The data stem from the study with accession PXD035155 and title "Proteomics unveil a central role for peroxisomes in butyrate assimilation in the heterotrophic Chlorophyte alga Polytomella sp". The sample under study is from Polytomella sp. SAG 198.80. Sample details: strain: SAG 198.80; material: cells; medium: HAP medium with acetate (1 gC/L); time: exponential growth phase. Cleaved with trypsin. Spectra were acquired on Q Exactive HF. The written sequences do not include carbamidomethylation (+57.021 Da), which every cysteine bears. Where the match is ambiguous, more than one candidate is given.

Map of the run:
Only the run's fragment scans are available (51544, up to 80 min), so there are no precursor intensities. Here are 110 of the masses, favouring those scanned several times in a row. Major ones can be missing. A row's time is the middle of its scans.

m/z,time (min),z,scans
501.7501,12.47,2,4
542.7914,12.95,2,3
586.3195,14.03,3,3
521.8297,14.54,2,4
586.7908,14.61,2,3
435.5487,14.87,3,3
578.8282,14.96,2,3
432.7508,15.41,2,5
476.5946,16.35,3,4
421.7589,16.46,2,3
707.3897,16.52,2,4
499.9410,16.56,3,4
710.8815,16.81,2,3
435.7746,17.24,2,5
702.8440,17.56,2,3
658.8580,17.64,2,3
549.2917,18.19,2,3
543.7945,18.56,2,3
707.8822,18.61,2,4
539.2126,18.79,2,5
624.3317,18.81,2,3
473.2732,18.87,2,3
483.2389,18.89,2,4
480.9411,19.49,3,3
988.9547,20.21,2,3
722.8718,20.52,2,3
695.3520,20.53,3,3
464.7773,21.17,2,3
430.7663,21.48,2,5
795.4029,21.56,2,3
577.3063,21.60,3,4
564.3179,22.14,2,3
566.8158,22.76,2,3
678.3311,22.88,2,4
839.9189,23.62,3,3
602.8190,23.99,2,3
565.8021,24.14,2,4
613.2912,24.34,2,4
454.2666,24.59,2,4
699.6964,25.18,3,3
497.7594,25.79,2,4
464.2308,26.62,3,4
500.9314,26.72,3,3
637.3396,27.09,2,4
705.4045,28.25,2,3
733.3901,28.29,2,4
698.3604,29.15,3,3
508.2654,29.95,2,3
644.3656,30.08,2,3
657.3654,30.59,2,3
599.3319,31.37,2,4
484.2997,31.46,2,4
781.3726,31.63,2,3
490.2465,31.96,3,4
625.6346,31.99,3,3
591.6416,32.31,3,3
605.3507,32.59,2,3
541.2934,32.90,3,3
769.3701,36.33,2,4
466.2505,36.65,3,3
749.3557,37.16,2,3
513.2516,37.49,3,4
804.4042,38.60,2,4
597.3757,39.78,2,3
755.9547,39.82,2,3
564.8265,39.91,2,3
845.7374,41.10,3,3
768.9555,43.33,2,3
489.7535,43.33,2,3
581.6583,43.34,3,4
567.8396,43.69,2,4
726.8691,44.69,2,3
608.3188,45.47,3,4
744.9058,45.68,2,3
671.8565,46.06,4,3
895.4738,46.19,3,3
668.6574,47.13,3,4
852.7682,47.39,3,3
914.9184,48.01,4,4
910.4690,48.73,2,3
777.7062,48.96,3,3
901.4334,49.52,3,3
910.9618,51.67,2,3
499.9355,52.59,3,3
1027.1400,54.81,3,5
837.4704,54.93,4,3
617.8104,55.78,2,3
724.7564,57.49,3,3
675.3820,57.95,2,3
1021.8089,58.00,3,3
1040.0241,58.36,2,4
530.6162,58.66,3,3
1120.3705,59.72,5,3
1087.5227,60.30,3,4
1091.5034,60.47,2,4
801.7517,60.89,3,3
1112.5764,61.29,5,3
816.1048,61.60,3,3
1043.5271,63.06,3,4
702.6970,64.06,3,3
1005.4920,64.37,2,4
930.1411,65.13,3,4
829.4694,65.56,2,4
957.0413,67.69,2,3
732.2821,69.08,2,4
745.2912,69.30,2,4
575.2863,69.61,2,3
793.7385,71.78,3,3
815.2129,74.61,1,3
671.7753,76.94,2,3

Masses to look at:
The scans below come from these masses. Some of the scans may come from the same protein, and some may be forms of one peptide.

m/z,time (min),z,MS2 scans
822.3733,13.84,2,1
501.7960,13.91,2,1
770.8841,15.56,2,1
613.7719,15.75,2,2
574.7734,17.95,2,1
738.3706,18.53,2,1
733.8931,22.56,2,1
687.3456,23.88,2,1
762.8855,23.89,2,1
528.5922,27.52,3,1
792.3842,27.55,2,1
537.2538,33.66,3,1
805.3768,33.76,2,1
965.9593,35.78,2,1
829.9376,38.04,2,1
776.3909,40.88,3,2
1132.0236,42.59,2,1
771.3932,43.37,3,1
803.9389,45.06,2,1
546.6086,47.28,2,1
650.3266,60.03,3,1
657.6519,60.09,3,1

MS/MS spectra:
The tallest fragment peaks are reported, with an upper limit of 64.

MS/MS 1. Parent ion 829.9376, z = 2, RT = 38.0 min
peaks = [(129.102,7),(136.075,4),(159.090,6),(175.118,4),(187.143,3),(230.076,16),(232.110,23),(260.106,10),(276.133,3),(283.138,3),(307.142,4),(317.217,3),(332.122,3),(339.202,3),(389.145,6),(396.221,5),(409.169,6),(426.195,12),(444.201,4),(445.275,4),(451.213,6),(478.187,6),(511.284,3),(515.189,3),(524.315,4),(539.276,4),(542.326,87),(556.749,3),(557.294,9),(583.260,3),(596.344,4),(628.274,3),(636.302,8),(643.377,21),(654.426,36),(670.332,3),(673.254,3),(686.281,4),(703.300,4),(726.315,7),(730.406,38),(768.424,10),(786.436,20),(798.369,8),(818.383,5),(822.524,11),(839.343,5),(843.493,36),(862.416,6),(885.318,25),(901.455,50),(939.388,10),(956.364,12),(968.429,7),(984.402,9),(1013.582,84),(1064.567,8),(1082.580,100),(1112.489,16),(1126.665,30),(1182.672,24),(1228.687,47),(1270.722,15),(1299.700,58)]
Leading candidate: CVESGLGLLSTPGAGLK
Match confidence: firm, 99%
From: TNase-like domain-containing protein (PPAR00522_LOCUS2968, A0A7S0YB02, Polytomella parva)
Explained peaks: y1-H2O = 129.10, a2 = 232.11, b2 = 260.11, int. PGAG = 283.14, y3 = 317.22, b3 = 389.15, int. PGAGL = 396.22, y5 = 445.28, b5-H2O = 515.19, y6 = 542.33, b6-H2O = 628.27, y7 = 643.38, b7 = 703.30, y8 = 730.41, b8-H2O = 798.37, y9 = 843.49, y11 = 1013.58, y12 = 1126.67, y14 = 1270.72

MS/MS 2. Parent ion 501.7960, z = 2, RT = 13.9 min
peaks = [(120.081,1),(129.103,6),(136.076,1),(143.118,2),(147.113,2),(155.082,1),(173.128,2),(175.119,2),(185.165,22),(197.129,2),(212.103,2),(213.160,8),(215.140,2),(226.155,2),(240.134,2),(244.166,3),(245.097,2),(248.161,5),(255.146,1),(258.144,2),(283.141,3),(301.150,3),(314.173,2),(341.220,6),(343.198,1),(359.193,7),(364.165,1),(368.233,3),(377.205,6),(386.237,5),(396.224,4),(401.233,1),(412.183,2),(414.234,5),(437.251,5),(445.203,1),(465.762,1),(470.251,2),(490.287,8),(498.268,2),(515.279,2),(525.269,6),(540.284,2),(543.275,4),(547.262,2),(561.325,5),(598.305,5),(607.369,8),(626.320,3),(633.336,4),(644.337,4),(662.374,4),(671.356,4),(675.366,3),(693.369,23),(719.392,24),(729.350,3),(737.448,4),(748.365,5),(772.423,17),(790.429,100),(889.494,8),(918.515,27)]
Leading candidate: LVAGTALETK
Match confidence: firm, 99%
From: Superoxide dismutase (PPAR00522_LOCUS9957, A0A7S0YJF9, Polytomella parva)
Explained peaks: y1-H2O = 129.10, y1 = 147.11, a2 = 185.17, b2 = 213.16, y2 = 248.16, int. AGTA = 301.15, int. ALE = 314.17, b4 = 341.22, int. GTAL = 343.20, y3-H2O = 359.19, y3 = 377.21, y4 = 490.29, y5 = 561.33, y6 = 662.37, y7 = 719.39, y8-H2O = 772.42, y8 = 790.43, y9 = 889.49

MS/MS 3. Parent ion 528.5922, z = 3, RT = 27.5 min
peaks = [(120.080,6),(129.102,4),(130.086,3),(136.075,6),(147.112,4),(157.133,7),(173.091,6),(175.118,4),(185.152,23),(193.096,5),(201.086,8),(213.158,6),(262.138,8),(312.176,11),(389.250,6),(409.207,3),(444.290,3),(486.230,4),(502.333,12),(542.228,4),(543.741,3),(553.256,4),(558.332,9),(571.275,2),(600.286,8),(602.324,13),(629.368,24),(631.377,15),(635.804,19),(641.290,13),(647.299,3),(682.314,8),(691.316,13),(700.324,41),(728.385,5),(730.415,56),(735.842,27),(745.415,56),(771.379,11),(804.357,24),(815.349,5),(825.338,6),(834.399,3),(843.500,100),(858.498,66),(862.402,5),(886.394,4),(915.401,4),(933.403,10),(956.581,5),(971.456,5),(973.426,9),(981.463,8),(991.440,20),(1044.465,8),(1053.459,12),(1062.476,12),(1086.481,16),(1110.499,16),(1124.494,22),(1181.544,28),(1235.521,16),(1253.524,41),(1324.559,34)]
Leading candidate: LAEAIDRDFGSFDK
Match confidence: firm, 99%
From: Superoxide dismutase (PPAR00522_LOCUS9957, A0A7S0YJF9, Polytomella parva)
Explained peaks: imm F = 120.08, y1-H2O = 129.10, y1-NH3 = 130.09, y1 = 147.11, a2 = 157.13, y2 = 262.14, y3 = 409.21, y8(2+) = 486.23, y9(2+) = 543.74, y5 = 553.26, y10(2+) = 600.29, y11(2+) = 635.80, y6-H2O = 682.31, y12-H2O(2+) = 691.32, y6 = 700.32, y13(2+) = 735.84, y7 = 815.35, y8 = 971.46, y9 = 1086.48, y10-H2O = 1181.54

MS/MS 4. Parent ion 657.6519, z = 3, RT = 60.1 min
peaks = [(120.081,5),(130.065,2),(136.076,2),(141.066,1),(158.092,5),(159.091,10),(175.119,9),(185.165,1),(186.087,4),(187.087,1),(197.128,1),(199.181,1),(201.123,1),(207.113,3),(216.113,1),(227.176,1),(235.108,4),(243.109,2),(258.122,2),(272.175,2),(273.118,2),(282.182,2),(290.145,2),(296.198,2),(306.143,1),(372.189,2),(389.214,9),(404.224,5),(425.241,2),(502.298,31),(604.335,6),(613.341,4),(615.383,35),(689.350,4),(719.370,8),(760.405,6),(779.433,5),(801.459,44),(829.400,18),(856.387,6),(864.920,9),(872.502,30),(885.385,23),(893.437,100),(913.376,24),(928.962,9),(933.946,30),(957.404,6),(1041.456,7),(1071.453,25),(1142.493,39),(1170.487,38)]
Leading candidate: unidentified

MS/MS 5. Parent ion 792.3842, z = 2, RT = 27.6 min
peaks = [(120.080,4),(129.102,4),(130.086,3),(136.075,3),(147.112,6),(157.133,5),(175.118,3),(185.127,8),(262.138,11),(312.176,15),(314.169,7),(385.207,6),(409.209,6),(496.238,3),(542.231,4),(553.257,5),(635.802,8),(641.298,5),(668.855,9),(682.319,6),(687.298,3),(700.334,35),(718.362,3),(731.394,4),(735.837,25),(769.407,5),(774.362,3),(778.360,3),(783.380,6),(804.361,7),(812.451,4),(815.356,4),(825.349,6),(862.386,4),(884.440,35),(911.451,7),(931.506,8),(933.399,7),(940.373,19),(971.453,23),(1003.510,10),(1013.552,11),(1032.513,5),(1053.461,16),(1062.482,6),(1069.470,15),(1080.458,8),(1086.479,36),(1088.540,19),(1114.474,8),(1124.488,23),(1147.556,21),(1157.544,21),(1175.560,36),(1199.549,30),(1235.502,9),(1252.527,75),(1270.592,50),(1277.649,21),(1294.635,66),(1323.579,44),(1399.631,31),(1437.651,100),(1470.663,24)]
The same neutral mass as scan 3, in a different charge state and at about the same time. Recurring here: scan 3's y3, y5, y6, y7, y8, y9, y11(2+) and y13(2+).
Leading candidate: LAEAIDRDFGSFDK
Match confidence: firm, 99%
From: Superoxide dismutase (PPAR00522_LOCUS9957, A0A7S0YJF9, Polytomella parva)
Explained peaks: imm F = 120.08, y1-H2O = 129.10, y1-NH3 = 130.09, y1 = 147.11, a2 = 157.13, b2 = 185.13, y2 = 262.14, b3 = 314.17, b4 = 385.21, y3 = 409.21, y4 = 496.24, y5 = 553.26, y11(2+) = 635.80, y6-H2O = 682.32, y6 = 700.33, y13(2+) = 735.84, b7 = 769.41, precursor-H2O(2+) = 783.38, y7 = 815.36, b8 = 884.44, y8 = 971.45, y9 = 1086.48, b10 = 1088.54, b11-H2O = 1157.54, b11 = 1175.56, y10 = 1199.55, y11 = 1270.59, y12 = 1399.63, b13 = 1437.65, y13 = 1470.66

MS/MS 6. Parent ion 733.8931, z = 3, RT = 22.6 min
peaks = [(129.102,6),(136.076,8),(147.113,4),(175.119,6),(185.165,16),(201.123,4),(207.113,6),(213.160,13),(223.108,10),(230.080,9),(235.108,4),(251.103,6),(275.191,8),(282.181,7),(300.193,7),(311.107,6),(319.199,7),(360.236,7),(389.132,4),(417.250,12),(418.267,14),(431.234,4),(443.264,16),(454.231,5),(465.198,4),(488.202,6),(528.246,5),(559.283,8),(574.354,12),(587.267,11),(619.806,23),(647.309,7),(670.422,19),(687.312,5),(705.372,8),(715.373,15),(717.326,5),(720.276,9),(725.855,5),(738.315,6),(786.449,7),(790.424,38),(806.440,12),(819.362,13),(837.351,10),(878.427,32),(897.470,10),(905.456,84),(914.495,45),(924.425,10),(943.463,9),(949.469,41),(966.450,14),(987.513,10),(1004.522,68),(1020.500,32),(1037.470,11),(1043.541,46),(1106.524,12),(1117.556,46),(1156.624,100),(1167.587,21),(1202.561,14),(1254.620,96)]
Leading candidate: unassigned
Some peaks fit a peptide that may have been co-isolated: VLSYVDSEGVVTAK [z=2] - y1 = 147.11, b2 = 213.16, b3 = 300.19, y3 = 319.20, y4 = 418.27, y6 = 574.35, y9 = 905.46, y10 = 1004.52, y11 = 1167.59, y12 = 1254.62

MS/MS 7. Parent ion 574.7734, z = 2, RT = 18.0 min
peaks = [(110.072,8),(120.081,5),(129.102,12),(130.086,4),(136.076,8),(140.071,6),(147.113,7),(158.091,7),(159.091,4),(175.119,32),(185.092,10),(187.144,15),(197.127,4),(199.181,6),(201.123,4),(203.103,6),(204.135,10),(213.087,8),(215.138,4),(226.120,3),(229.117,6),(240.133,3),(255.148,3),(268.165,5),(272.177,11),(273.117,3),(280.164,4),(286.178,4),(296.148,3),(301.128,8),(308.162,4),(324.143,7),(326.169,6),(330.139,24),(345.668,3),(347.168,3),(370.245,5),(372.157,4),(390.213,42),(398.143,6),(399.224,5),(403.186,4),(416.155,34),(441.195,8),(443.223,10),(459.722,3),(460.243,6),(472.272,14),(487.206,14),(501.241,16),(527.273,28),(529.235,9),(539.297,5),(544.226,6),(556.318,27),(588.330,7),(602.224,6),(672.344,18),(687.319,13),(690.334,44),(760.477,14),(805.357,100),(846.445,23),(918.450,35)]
Leading candidate: ETLDYHWGK
Match confidence: firm, 99%
From: Superoxide dismutase (PPAR00522_LOCUS9957, A0A7S0YJF9, Polytomella parva)
Explained peaks: imm H = 110.07, y1-H2O = 129.10, y1-NH3 = 130.09, imm Y = 136.08, y1 = 147.11, imm W = 159.09, int. TL-CO = 187.14, int. TL-H2O = 197.13, int. LD-CO = 201.12, a2 = 203.10, y2 = 204.14, b2-H2O = 213.09, int. TL = 215.14, int. LD = 229.12, int. HW-CO = 296.15, int. YH = 301.13, int. HW = 324.14, b3-H2O = 326.17, y5(2+) = 345.67, y3 = 390.21, y6(2+) = 403.19, int. DYH = 416.16, b4-H2O = 441.20, y7(2+) = 459.72, int. YHW = 487.21, y8-H2O(2+) = 501.24, y4 = 527.27, int. YHWG = 544.23, y5 = 690.33, y6 = 805.36, y7 = 918.45

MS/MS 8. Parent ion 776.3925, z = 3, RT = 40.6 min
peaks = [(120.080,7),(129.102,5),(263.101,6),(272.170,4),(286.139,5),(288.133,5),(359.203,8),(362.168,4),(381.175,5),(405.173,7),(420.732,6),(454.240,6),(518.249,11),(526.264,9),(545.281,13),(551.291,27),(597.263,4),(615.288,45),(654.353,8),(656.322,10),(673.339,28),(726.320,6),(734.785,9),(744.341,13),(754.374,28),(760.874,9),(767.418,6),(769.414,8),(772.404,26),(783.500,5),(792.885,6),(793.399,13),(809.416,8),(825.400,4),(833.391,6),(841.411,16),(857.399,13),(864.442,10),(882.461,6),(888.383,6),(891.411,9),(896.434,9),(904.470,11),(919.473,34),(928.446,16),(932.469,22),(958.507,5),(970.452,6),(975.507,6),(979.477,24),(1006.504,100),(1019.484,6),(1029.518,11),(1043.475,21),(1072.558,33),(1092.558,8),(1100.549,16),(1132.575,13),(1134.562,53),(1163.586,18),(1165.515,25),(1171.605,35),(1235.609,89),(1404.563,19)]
Leading candidate: AAFDLKPPPYALDALEPHM(+15.99)SK
Match confidence: firm, 99%
From: Superoxide dismutase (PPAR00522_LOCUS9957, A0A7S0YJF9, Polytomella parva)
Explained peaks: imm F = 120.08, y1-H2O = 129.10, y3 = 381.18, b4 = 405.17, b8(2+) = 420.73, y4-CH4SO = 454.24, y5-CH4SO = 551.29, y5 = 615.29, y6-H2O = 726.32, y14(2+) = 792.89, y15-CH4SO(2+) = 809.42, y15(2+) = 841.41, y8 = 928.45, y9-CH4SO = 979.48, y9 = 1043.48, y10-CH4SO = 1092.56, b11 = 1171.61

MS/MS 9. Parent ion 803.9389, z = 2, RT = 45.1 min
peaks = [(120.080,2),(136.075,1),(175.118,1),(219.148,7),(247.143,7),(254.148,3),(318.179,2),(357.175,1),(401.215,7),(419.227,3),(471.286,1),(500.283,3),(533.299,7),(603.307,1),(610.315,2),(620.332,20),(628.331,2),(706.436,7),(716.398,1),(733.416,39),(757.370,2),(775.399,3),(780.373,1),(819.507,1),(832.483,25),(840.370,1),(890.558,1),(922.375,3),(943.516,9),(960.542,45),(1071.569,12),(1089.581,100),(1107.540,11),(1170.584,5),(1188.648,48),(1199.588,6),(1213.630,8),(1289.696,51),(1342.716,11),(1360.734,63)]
Leading candidate: FVATVEQVLSGSTLR
Match confidence: firm, 99%
From: TNase-like domain-containing protein (PPAR00522_LOCUS2968, A0A7S0YB02, Polytomella parva)
Explained peaks: imm F = 120.08, y1 = 175.12, a2 = 219.15, b2 = 247.14, b3 = 318.18, int. VEQ = 357.18, b4-H2O = 401.22, b4 = 419.23, b5-H2O = 500.28, y5 = 533.30, y6-NH3 = 603.31, y6 = 620.33, y7 = 733.42, b7 = 775.40, y8 = 832.48, y9-NH3 = 943.52, y9 = 960.54, y10-H2O = 1071.57, y10 = 1089.58, y11 = 1188.65, y12 = 1289.70, y13-H2O = 1342.72, y13 = 1360.73

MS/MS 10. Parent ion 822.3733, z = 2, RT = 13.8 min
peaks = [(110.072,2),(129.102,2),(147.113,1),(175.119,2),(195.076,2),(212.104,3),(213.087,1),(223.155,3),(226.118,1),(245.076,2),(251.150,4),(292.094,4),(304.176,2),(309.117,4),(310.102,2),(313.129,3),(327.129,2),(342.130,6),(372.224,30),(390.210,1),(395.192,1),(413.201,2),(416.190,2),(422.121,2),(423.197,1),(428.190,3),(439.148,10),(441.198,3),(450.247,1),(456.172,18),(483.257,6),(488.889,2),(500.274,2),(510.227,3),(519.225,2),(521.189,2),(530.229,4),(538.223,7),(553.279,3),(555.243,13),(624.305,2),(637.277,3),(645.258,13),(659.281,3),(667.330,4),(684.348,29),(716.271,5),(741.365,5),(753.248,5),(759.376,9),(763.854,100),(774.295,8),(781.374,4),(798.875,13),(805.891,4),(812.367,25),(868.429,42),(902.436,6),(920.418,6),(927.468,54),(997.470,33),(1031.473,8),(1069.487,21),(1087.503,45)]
Leading candidate: DGSRNDEPFAYQSR with an M+2 precursor
Match confidence: firm, 99%
From: TNase-like domain-containing protein (PPAR00522_LOCUS2968, A0A7S0YB02, Polytomella parva)
Explained peaks: y1 = 175.12, int. DEP = 342.13, y3 = 390.21, b4 = 416.19, int. NDEP = 456.17, b5 = 530.23, y4 = 553.28, y5 = 624.31, b6 = 645.26, y13(2+) = 763.85, b7 = 774.30, precursor-H2O(2+) = 812.37, y7 = 868.43, y8 = 997.47

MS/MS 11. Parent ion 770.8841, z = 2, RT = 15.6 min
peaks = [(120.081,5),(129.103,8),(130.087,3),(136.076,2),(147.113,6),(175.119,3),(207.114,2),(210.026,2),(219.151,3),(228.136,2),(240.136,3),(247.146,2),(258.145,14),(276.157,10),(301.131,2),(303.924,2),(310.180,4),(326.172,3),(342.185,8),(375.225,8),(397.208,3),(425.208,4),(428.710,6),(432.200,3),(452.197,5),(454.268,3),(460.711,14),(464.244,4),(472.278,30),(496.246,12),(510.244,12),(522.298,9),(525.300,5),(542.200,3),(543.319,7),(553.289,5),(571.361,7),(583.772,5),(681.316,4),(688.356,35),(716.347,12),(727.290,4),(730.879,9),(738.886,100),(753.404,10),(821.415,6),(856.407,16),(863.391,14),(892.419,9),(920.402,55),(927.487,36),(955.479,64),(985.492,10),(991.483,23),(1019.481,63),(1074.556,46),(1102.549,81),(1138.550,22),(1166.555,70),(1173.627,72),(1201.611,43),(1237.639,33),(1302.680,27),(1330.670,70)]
Leading candidate: NARPNYM(+15.99)GVFVEK
Match confidence: firm, 99%
From: Superoxide dismutase (PPAR00522_LOCUS9957, A0A7S0YJF9, Polytomella parva)
Explained peaks: imm F = 120.08, y1-H2O = 129.10, y1-NH3 = 130.09, imm Y = 136.08, y1 = 147.11, y2-H2O = 258.15, y2 = 276.16, b3 = 342.19, y3 = 375.23, b7(2+) = 432.20, b8-NH3(2+) = 452.20, b8(2+) = 460.71, b9(2+) = 510.24, y4 = 522.30, b5 = 553.29, b10(2+) = 583.77, a6 = 688.36, b6 = 716.35, precursor-CH4SO(2+) = 738.89, b8-CH4SO = 856.41, b7 = 863.39, a8 = 892.42, b8 = 920.40, b9-CH4SO = 955.48, a9 = 991.48, b9 = 1019.48, y9 = 1102.55, a10 = 1138.55, b10 = 1166.56, b12-CH4SO = 1330.67

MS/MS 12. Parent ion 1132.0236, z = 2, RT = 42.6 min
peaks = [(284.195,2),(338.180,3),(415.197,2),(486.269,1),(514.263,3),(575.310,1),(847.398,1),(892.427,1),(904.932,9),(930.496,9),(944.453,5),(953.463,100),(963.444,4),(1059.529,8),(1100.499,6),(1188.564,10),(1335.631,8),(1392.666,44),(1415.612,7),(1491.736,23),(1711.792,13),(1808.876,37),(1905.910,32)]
Leading candidate: TAVLTM(+15.99)DVWEHAYYIDYR with an M+1 precursor
Match confidence: good, 90%
From: Superoxide dismutase (PPAR00522_LOCUS9957, A0A7S0YJF9, Polytomella parva)
Explained peaks: y2 = 338.18, b8 = 847.40, y6 = 892.43, y7 = 963.44, y8 = 1100.50, y10 = 1415.61

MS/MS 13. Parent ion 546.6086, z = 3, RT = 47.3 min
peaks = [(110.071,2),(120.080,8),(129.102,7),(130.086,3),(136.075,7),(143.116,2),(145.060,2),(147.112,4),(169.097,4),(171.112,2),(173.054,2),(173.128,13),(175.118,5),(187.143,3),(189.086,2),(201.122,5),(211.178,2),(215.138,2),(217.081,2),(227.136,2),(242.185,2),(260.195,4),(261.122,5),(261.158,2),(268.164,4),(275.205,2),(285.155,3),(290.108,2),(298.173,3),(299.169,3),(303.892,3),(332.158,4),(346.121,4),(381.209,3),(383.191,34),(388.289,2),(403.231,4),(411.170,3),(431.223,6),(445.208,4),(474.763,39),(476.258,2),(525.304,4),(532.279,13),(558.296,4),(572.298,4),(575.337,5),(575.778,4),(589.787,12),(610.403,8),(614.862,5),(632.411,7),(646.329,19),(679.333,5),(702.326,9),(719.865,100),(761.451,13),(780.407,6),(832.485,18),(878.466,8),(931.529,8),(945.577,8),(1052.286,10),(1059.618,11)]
Leading candidate: DGDGYANLAEMLLKK
Match confidence: firm, 99%
From: TNase-like domain-containing protein (PPAR00522_LOCUS2968, A0A7S0YB02, Polytomella parva)
Explained peaks: y1-H2O = 129.10, y1-NH3 = 130.09, imm Y = 136.08, a2 = 145.06, y1 = 147.11, b2 = 173.05, y2 = 275.21, y3 = 388.29, y5 = 632.41, y6 = 761.45, y7 = 832.49, y8 = 945.58, y9 = 1059.62

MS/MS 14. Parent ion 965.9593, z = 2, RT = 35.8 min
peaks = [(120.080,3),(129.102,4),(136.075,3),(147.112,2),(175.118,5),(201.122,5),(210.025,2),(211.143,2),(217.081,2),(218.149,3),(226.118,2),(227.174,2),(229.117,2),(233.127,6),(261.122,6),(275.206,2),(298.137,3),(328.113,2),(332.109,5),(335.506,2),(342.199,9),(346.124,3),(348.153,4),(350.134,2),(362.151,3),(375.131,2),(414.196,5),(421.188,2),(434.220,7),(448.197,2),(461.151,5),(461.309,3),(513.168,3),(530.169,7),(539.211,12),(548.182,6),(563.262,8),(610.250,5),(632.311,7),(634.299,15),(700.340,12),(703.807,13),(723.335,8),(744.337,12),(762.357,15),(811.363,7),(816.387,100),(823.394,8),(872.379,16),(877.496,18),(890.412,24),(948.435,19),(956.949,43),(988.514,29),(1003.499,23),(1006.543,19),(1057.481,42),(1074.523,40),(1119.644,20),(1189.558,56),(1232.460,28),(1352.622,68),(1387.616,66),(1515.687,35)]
Leading candidate: EVSPYYDALQQAESEAK with an M+3 precursor
Match confidence: firm, 99%
From: TNase-like domain-containing protein (PPAR00522_LOCUS2968, A0A7S0YB02, Polytomella parva)
Explained peaks: y1-H2O = 129.10, imm Y = 136.08, y1 = 147.11, a2 = 201.12, y2 = 218.15, b2 = 229.12, b3-H2O = 298.14, int. ESE-H2O = 328.11, int. ESE = 346.12, int. SPY = 348.15, int. YDA = 350.13, y4 = 434.22, int. PYYD = 539.21, y5 = 563.26, int. PYYDA = 610.25, y6 = 634.30, y7 = 762.36, y8 = 890.41, y9 = 1003.50, y10 = 1074.52, y11 = 1189.56, y12 = 1352.62, y13 = 1515.69

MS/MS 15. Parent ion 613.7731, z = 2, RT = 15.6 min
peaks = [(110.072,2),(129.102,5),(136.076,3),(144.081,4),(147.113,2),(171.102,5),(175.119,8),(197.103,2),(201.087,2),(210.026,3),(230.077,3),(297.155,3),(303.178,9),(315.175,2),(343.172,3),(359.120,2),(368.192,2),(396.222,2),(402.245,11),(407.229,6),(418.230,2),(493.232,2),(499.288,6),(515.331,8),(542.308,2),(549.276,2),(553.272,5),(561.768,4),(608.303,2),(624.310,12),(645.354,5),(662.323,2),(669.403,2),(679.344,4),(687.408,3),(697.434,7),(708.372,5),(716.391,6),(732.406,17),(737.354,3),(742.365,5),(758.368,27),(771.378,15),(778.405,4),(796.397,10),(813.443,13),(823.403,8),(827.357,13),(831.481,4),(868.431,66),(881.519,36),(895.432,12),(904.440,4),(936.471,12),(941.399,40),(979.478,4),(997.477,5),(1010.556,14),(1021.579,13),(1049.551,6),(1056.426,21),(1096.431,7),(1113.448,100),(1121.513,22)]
Leading candidate: NDEPFAYQSR
Match confidence: firm, 98%
From: TNase-like domain-containing protein (PPAR00522_LOCUS2968, A0A7S0YB02, Polytomella parva)
Explained peaks: imm Y = 136.08, y1 = 175.12, b2 = 230.08, b3 = 359.12, y4 = 553.27, y5 = 624.31, y6 = 771.38, y7 = 868.43, y8 = 997.48

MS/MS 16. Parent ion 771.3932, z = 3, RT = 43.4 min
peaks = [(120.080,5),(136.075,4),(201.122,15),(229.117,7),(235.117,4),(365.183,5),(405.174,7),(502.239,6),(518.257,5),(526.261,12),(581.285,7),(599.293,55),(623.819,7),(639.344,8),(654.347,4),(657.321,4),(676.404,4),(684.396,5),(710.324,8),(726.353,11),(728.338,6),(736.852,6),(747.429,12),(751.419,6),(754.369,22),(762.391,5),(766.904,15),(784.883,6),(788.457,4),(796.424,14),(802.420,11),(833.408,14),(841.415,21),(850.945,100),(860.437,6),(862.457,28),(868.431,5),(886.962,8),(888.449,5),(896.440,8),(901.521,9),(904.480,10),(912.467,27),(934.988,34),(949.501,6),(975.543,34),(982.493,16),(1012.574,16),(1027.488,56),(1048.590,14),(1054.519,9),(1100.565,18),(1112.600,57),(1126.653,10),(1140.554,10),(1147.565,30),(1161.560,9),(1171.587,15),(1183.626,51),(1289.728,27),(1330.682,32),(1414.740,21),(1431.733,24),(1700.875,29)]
Leading candidate: AAFDLKPPPYALDALEPHMSK with an M+1 precursor
Match confidence: firm, 99%
From: Superoxide dismutase (PPAR00522_LOCUS9957, A0A7S0YJF9, Polytomella parva)
Explained peaks: imm F = 120.08, imm Y = 136.08, y3 = 365.18, b4 = 405.17, y4 = 502.24, b5 = 518.26, int. PPPYA = 526.26, y5-H2O = 581.29, y5 = 599.29, int. PPPYAL = 639.34, int. PPYALD = 657.32, y6-H2O = 710.32, y6 = 728.34, y14(2+) = 784.88, y15(2+) = 833.41, y7 = 841.42, y16-H2O(2+) = 888.45, y8 = 912.47, y9 = 1027.49, b10 = 1100.57, y10 = 1140.55, b11 = 1171.59

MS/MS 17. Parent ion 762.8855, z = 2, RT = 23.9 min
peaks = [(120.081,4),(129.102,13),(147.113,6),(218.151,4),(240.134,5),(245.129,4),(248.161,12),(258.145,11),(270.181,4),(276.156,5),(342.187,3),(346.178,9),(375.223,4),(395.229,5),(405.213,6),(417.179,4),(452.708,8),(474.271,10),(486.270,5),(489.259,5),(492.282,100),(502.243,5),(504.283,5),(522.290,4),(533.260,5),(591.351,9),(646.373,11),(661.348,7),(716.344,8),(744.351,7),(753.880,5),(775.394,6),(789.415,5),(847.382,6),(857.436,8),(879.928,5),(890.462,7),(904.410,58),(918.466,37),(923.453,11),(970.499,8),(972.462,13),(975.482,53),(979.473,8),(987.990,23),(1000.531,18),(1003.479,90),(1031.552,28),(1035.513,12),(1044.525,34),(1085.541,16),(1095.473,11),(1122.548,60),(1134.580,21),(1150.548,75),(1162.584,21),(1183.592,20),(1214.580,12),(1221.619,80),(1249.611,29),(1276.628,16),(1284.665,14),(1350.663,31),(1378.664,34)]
Against scan 11, the neutral mass is about 16.00 Da lighter. Shared peaks include scan 11's b3, b6, y1, y2, y3 and y4. Shifted by that mass, divided by the ion's charge: that scan's b7 to 847.38, b8 to 904.41, b8(2+) to 452.71, b9 to 1003.48, b9(2+) to 502.24.
Leading candidate: NARPNYMGVFVEK
Match confidence: firm, 99%
From: Superoxide dismutase (PPAR00522_LOCUS9957, A0A7S0YJF9, Polytomella parva)
Explained peaks: imm F = 120.08, y1-H2O = 129.10, y1 = 147.11, y2-H2O = 258.15, y2 = 276.16, b3 = 342.19, y3 = 375.22, y7(2+) = 405.21, b8(2+) = 452.71, b9(2+) = 502.24, y4-H2O = 504.28, y4 = 522.29, y6-NH3 = 661.35, b6 = 716.34, precursor-H2O(2+) = 753.88, b7 = 847.38, b8 = 904.41, a9 = 975.48, b9 = 1003.48, a10 = 1122.55, b10 = 1150.55, y10 = 1183.59, a11 = 1221.62, b11 = 1249.61, a12 = 1350.66, b12 = 1378.66

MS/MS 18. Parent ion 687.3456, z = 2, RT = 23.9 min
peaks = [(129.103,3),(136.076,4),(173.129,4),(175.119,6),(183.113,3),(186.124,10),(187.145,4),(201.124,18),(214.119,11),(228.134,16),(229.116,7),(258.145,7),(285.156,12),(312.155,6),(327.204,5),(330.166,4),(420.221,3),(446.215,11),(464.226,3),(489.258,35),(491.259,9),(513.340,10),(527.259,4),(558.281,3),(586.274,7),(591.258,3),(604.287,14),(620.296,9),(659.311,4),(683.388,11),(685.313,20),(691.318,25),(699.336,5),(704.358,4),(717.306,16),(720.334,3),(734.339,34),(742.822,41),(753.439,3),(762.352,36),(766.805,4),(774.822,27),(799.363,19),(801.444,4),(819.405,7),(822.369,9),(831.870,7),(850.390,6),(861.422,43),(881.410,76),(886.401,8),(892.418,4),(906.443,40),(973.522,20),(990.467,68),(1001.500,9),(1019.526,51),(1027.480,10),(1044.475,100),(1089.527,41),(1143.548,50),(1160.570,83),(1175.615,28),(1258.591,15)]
Leading candidate: NVAVEVASN(+0.98)GWAR
Match confidence: firm, 99%
From: TNase-like domain-containing protein (PPAR00522_LOCUS2968, A0A7S0YB02, Polytomella parva)
Explained peaks: y1 = 175.12, a2 = 186.12, b2 = 214.12, int. VAS = 258.15, b3 = 285.16, y4 = 489.26, y5 = 604.29, y6 = 691.32, y7 = 762.35, y8 = 861.42, y9 = 990.47, y10 = 1089.53, y11-NH3 = 1143.55, y11 = 1160.57

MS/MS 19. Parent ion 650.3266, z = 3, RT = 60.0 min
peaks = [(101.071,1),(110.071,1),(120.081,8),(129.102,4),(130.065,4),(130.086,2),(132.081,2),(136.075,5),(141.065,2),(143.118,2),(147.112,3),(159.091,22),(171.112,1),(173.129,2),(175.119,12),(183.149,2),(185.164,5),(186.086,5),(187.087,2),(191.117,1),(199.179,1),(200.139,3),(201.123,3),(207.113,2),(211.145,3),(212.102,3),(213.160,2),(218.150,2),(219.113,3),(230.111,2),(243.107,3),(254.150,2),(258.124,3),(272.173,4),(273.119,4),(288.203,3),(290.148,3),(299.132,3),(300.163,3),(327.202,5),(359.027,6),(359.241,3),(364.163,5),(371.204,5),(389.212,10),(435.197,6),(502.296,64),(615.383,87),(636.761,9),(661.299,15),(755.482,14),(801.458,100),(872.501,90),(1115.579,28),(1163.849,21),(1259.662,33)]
Leading candidate: NAGATQFGSGWAWLLVDR
Match confidence: firm, 99%
From: Superoxide dismutase (PPAR00522_LOCUS9957, A0A7S0YJF9, Polytomella parva)
Explained peaks: imm Q = 101.07, imm F = 120.08, imm W = 159.09, y1 = 175.12, int. LV-CO = 185.16, b2 = 186.09, int. TQ-H2O = 212.10, int. LV = 213.16, int. TQ = 230.11, b3 = 243.11, int. WA = 258.12, y2-NH3 = 273.12, y2 = 290.15, y3-H2O = 371.20, y3 = 389.21, y4 = 502.30, y5 = 615.38, y6 = 801.46, y7 = 872.50, y9 = 1115.58, y11 = 1259.66

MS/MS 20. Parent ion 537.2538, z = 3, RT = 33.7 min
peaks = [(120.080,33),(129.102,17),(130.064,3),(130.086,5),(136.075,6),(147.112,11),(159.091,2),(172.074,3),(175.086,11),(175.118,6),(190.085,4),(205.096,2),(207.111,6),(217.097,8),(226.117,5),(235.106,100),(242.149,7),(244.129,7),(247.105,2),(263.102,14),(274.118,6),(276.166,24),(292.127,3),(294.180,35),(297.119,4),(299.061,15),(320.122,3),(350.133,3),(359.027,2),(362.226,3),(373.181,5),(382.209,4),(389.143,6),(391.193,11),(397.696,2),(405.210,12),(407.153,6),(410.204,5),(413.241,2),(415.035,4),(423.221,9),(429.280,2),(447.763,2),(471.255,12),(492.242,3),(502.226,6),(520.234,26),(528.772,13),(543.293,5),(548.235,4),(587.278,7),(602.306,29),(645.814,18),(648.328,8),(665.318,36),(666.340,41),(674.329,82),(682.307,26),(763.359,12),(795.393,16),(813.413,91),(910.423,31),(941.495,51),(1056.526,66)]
Leading candidate: DFGSFDKFKDEFK
Match confidence: firm, 99%
From: Superoxide dismutase (PPAR00522_LOCUS9957, A0A7S0YJF9, Polytomella parva)
Explained peaks: imm F = 120.08, y1-H2O = 129.10, y1-NH3 = 130.09, y1 = 147.11, int. FG = 205.10, a2 = 235.11, int. DK = 244.13, b2 = 263.10, a3 = 292.13, y2 = 294.18, b3 = 320.12, int. SFD = 350.13, b4-H2O = 389.14, int. FDK = 391.19, y3-H2O = 405.21, b4 = 407.15, y3 = 423.22, y7(2+) = 471.26, y4-H2O = 520.23, y8(2+) = 528.77, y9(2+) = 602.31, y10(2+) = 645.81, y5-H2O = 648.33, y11-H2O(2+) = 665.32, y5 = 666.34, y11(2+) = 674.33, y6-H2O = 795.39, y6 = 813.41, y7 = 941.50, y8 = 1056.53

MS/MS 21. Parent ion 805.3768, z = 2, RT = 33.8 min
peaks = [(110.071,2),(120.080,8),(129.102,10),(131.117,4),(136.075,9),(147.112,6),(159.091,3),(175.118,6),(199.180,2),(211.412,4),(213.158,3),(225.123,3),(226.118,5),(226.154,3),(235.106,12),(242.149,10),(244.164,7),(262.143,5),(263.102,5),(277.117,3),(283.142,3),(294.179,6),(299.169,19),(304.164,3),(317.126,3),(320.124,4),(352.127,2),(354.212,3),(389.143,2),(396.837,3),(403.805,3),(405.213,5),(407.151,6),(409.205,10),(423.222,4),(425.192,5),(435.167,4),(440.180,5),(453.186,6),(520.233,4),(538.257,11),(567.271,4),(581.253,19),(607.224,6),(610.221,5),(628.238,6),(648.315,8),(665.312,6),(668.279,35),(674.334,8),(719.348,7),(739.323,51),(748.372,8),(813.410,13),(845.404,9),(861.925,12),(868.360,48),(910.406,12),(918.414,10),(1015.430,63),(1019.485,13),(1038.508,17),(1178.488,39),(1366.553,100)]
The same neutral mass as scan 20, in a different charge state and at about the same time. The peaks in common include scan 20's b2, b3, b4, y1, y2, y3, y6 and y11(2+).
Leading candidate: DFGSFDKFKDEFK
Match confidence: firm, 99%
From: Superoxide dismutase (PPAR00522_LOCUS9957, A0A7S0YJF9, Polytomella parva)
Explained peaks: imm F = 120.08, y1-H2O = 129.10, y1 = 147.11, a2 = 235.11, b2 = 263.10, y2 = 294.18, b3 = 320.12, b4-H2O = 389.14, y3-H2O = 405.21, b4 = 407.15, y3 = 423.22, y4-H2O = 520.23, y4 = 538.26, y11-H2O(2+) = 665.31, y11(2+) = 674.33, y6 = 813.41, y8-H2O = 1038.51

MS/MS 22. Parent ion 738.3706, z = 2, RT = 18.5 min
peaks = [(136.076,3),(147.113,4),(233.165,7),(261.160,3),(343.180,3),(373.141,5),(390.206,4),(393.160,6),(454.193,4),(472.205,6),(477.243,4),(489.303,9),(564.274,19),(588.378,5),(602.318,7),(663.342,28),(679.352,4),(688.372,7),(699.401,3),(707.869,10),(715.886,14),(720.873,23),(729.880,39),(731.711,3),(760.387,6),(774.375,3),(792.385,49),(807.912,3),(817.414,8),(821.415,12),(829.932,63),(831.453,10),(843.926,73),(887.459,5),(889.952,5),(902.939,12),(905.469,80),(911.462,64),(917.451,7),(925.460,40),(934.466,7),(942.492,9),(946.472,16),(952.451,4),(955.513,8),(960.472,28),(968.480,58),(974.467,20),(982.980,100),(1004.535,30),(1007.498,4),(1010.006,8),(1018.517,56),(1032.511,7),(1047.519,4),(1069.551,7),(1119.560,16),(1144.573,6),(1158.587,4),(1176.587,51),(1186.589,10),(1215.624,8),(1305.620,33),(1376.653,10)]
Leading candidate: VAEGDVLEVSSGTGR
Match confidence: firm, 99%
From: Methyltransferase type 11 domain-containing protein (PPAR00522_LOCUS5767, A0A7S0UQY9, Polytomella parva)
Explained peaks: y4 = 390.21, b5-H2O = 454.19, b5 = 472.21, y5 = 477.24, y6 = 564.27, y7 = 663.34, y8-H2O = 774.38, y8 = 792.39, y9-H2O = 887.46, y9 = 905.47, y10 = 1004.54, y11 = 1119.56, y12-H2O = 1158.59, y12 = 1176.59, y13 = 1305.62, y14 = 1376.65

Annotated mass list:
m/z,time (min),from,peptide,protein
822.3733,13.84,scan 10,DGSRNDEPFAYQSR with an M+2 precursor,TNase-like domain-containing protein (A0A7S0YB02)
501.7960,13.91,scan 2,LVAGTALETK,Superoxide dismutase (A0A7S0YJF9)
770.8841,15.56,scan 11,NARPNYM(+15.99)GVFVEK,Superoxide dismutase (A0A7S0YJF9)
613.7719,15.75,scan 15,NDEPFAYQSR,TNase-like domain-containing protein (A0A7S0YB02)
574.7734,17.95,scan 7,ETLDYHWGK,Superoxide dismutase (A0A7S0YJF9)
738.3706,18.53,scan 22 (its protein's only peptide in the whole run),VAEGDVLEVSSGTGR,Methyltransferase type 11 domain-containing protein (A0A7S0UQY9) (rests on one peptide)
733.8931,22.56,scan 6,unknown,-
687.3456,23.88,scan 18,NVAVEVASN(+0.98)GWAR,TNase-like domain-containing protein (A0A7S0YB02)
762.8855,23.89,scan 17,NARPNYMGVFVEK,Superoxide dismutase (A0A7S0YJF9)
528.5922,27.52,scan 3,LAEAIDRDFGSFDK,Superoxide dismutase (A0A7S0YJF9)
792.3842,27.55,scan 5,LAEAIDRDFGSFDK,Superoxide dismutase (A0A7S0YJF9)
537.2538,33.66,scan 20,DFGSFDKFKDEFK,Superoxide dismutase (A0A7S0YJF9)
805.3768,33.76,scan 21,DFGSFDKFKDEFK,Superoxide dismutase (A0A7S0YJF9)
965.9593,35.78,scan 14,EVSPYYDALQQAESEAK with an M+3 precursor,TNase-like domain-containing protein (A0A7S0YB02)
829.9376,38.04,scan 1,CVESGLGLLSTPGAGLK,TNase-like domain-containing protein (A0A7S0YB02)
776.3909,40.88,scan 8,AAFDLKPPPYALDALEPHM(+15.99)SK,Superoxide dismutase (A0A7S0YJF9)
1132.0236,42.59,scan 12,TAVLTM(+15.99)DVWEHAYYIDYR with an M+1 precursor,Superoxide dismutase (A0A7S0YJF9)
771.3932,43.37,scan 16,AAFDLKPPPYALDALEPHMSK with an M+1 precursor,Superoxide dismutase (A0A7S0YJF9)
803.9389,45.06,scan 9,FVATVEQVLSGSTLR,TNase-like domain-containing protein (A0A7S0YB02)
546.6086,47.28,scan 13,DGDGYANLAEMLLKK,TNase-like domain-containing protein (A0A7S0YB02)
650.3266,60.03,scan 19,NAGATQFGSGWAWLLVDR,Superoxide dismutase (A0A7S0YJF9)
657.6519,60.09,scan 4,unknown,-

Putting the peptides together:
- Scans 1, 9, 10, 13, 14, 15 and 18: 7 peptides of TNase-like domain-containing protein (PPAR00522_LOCUS2968, A0A7S0YB02, Polytomella parva). These scans cover residues 49-62, 100-112, 125-141, 180-194, 373-387 and 392-408 of its 553 residues.
- Scans 2, 3, 5, 7, 8, 11, 12, 16, 17, 19, 20 and 21: 8 peptides of Superoxide dismutase (PPAR00522_LOCUS9957, A0A7S0YJF9, Polytomella parva). These scans cover residues 37-66, 78-87, 134-171 and 192-222 of its 238 residues.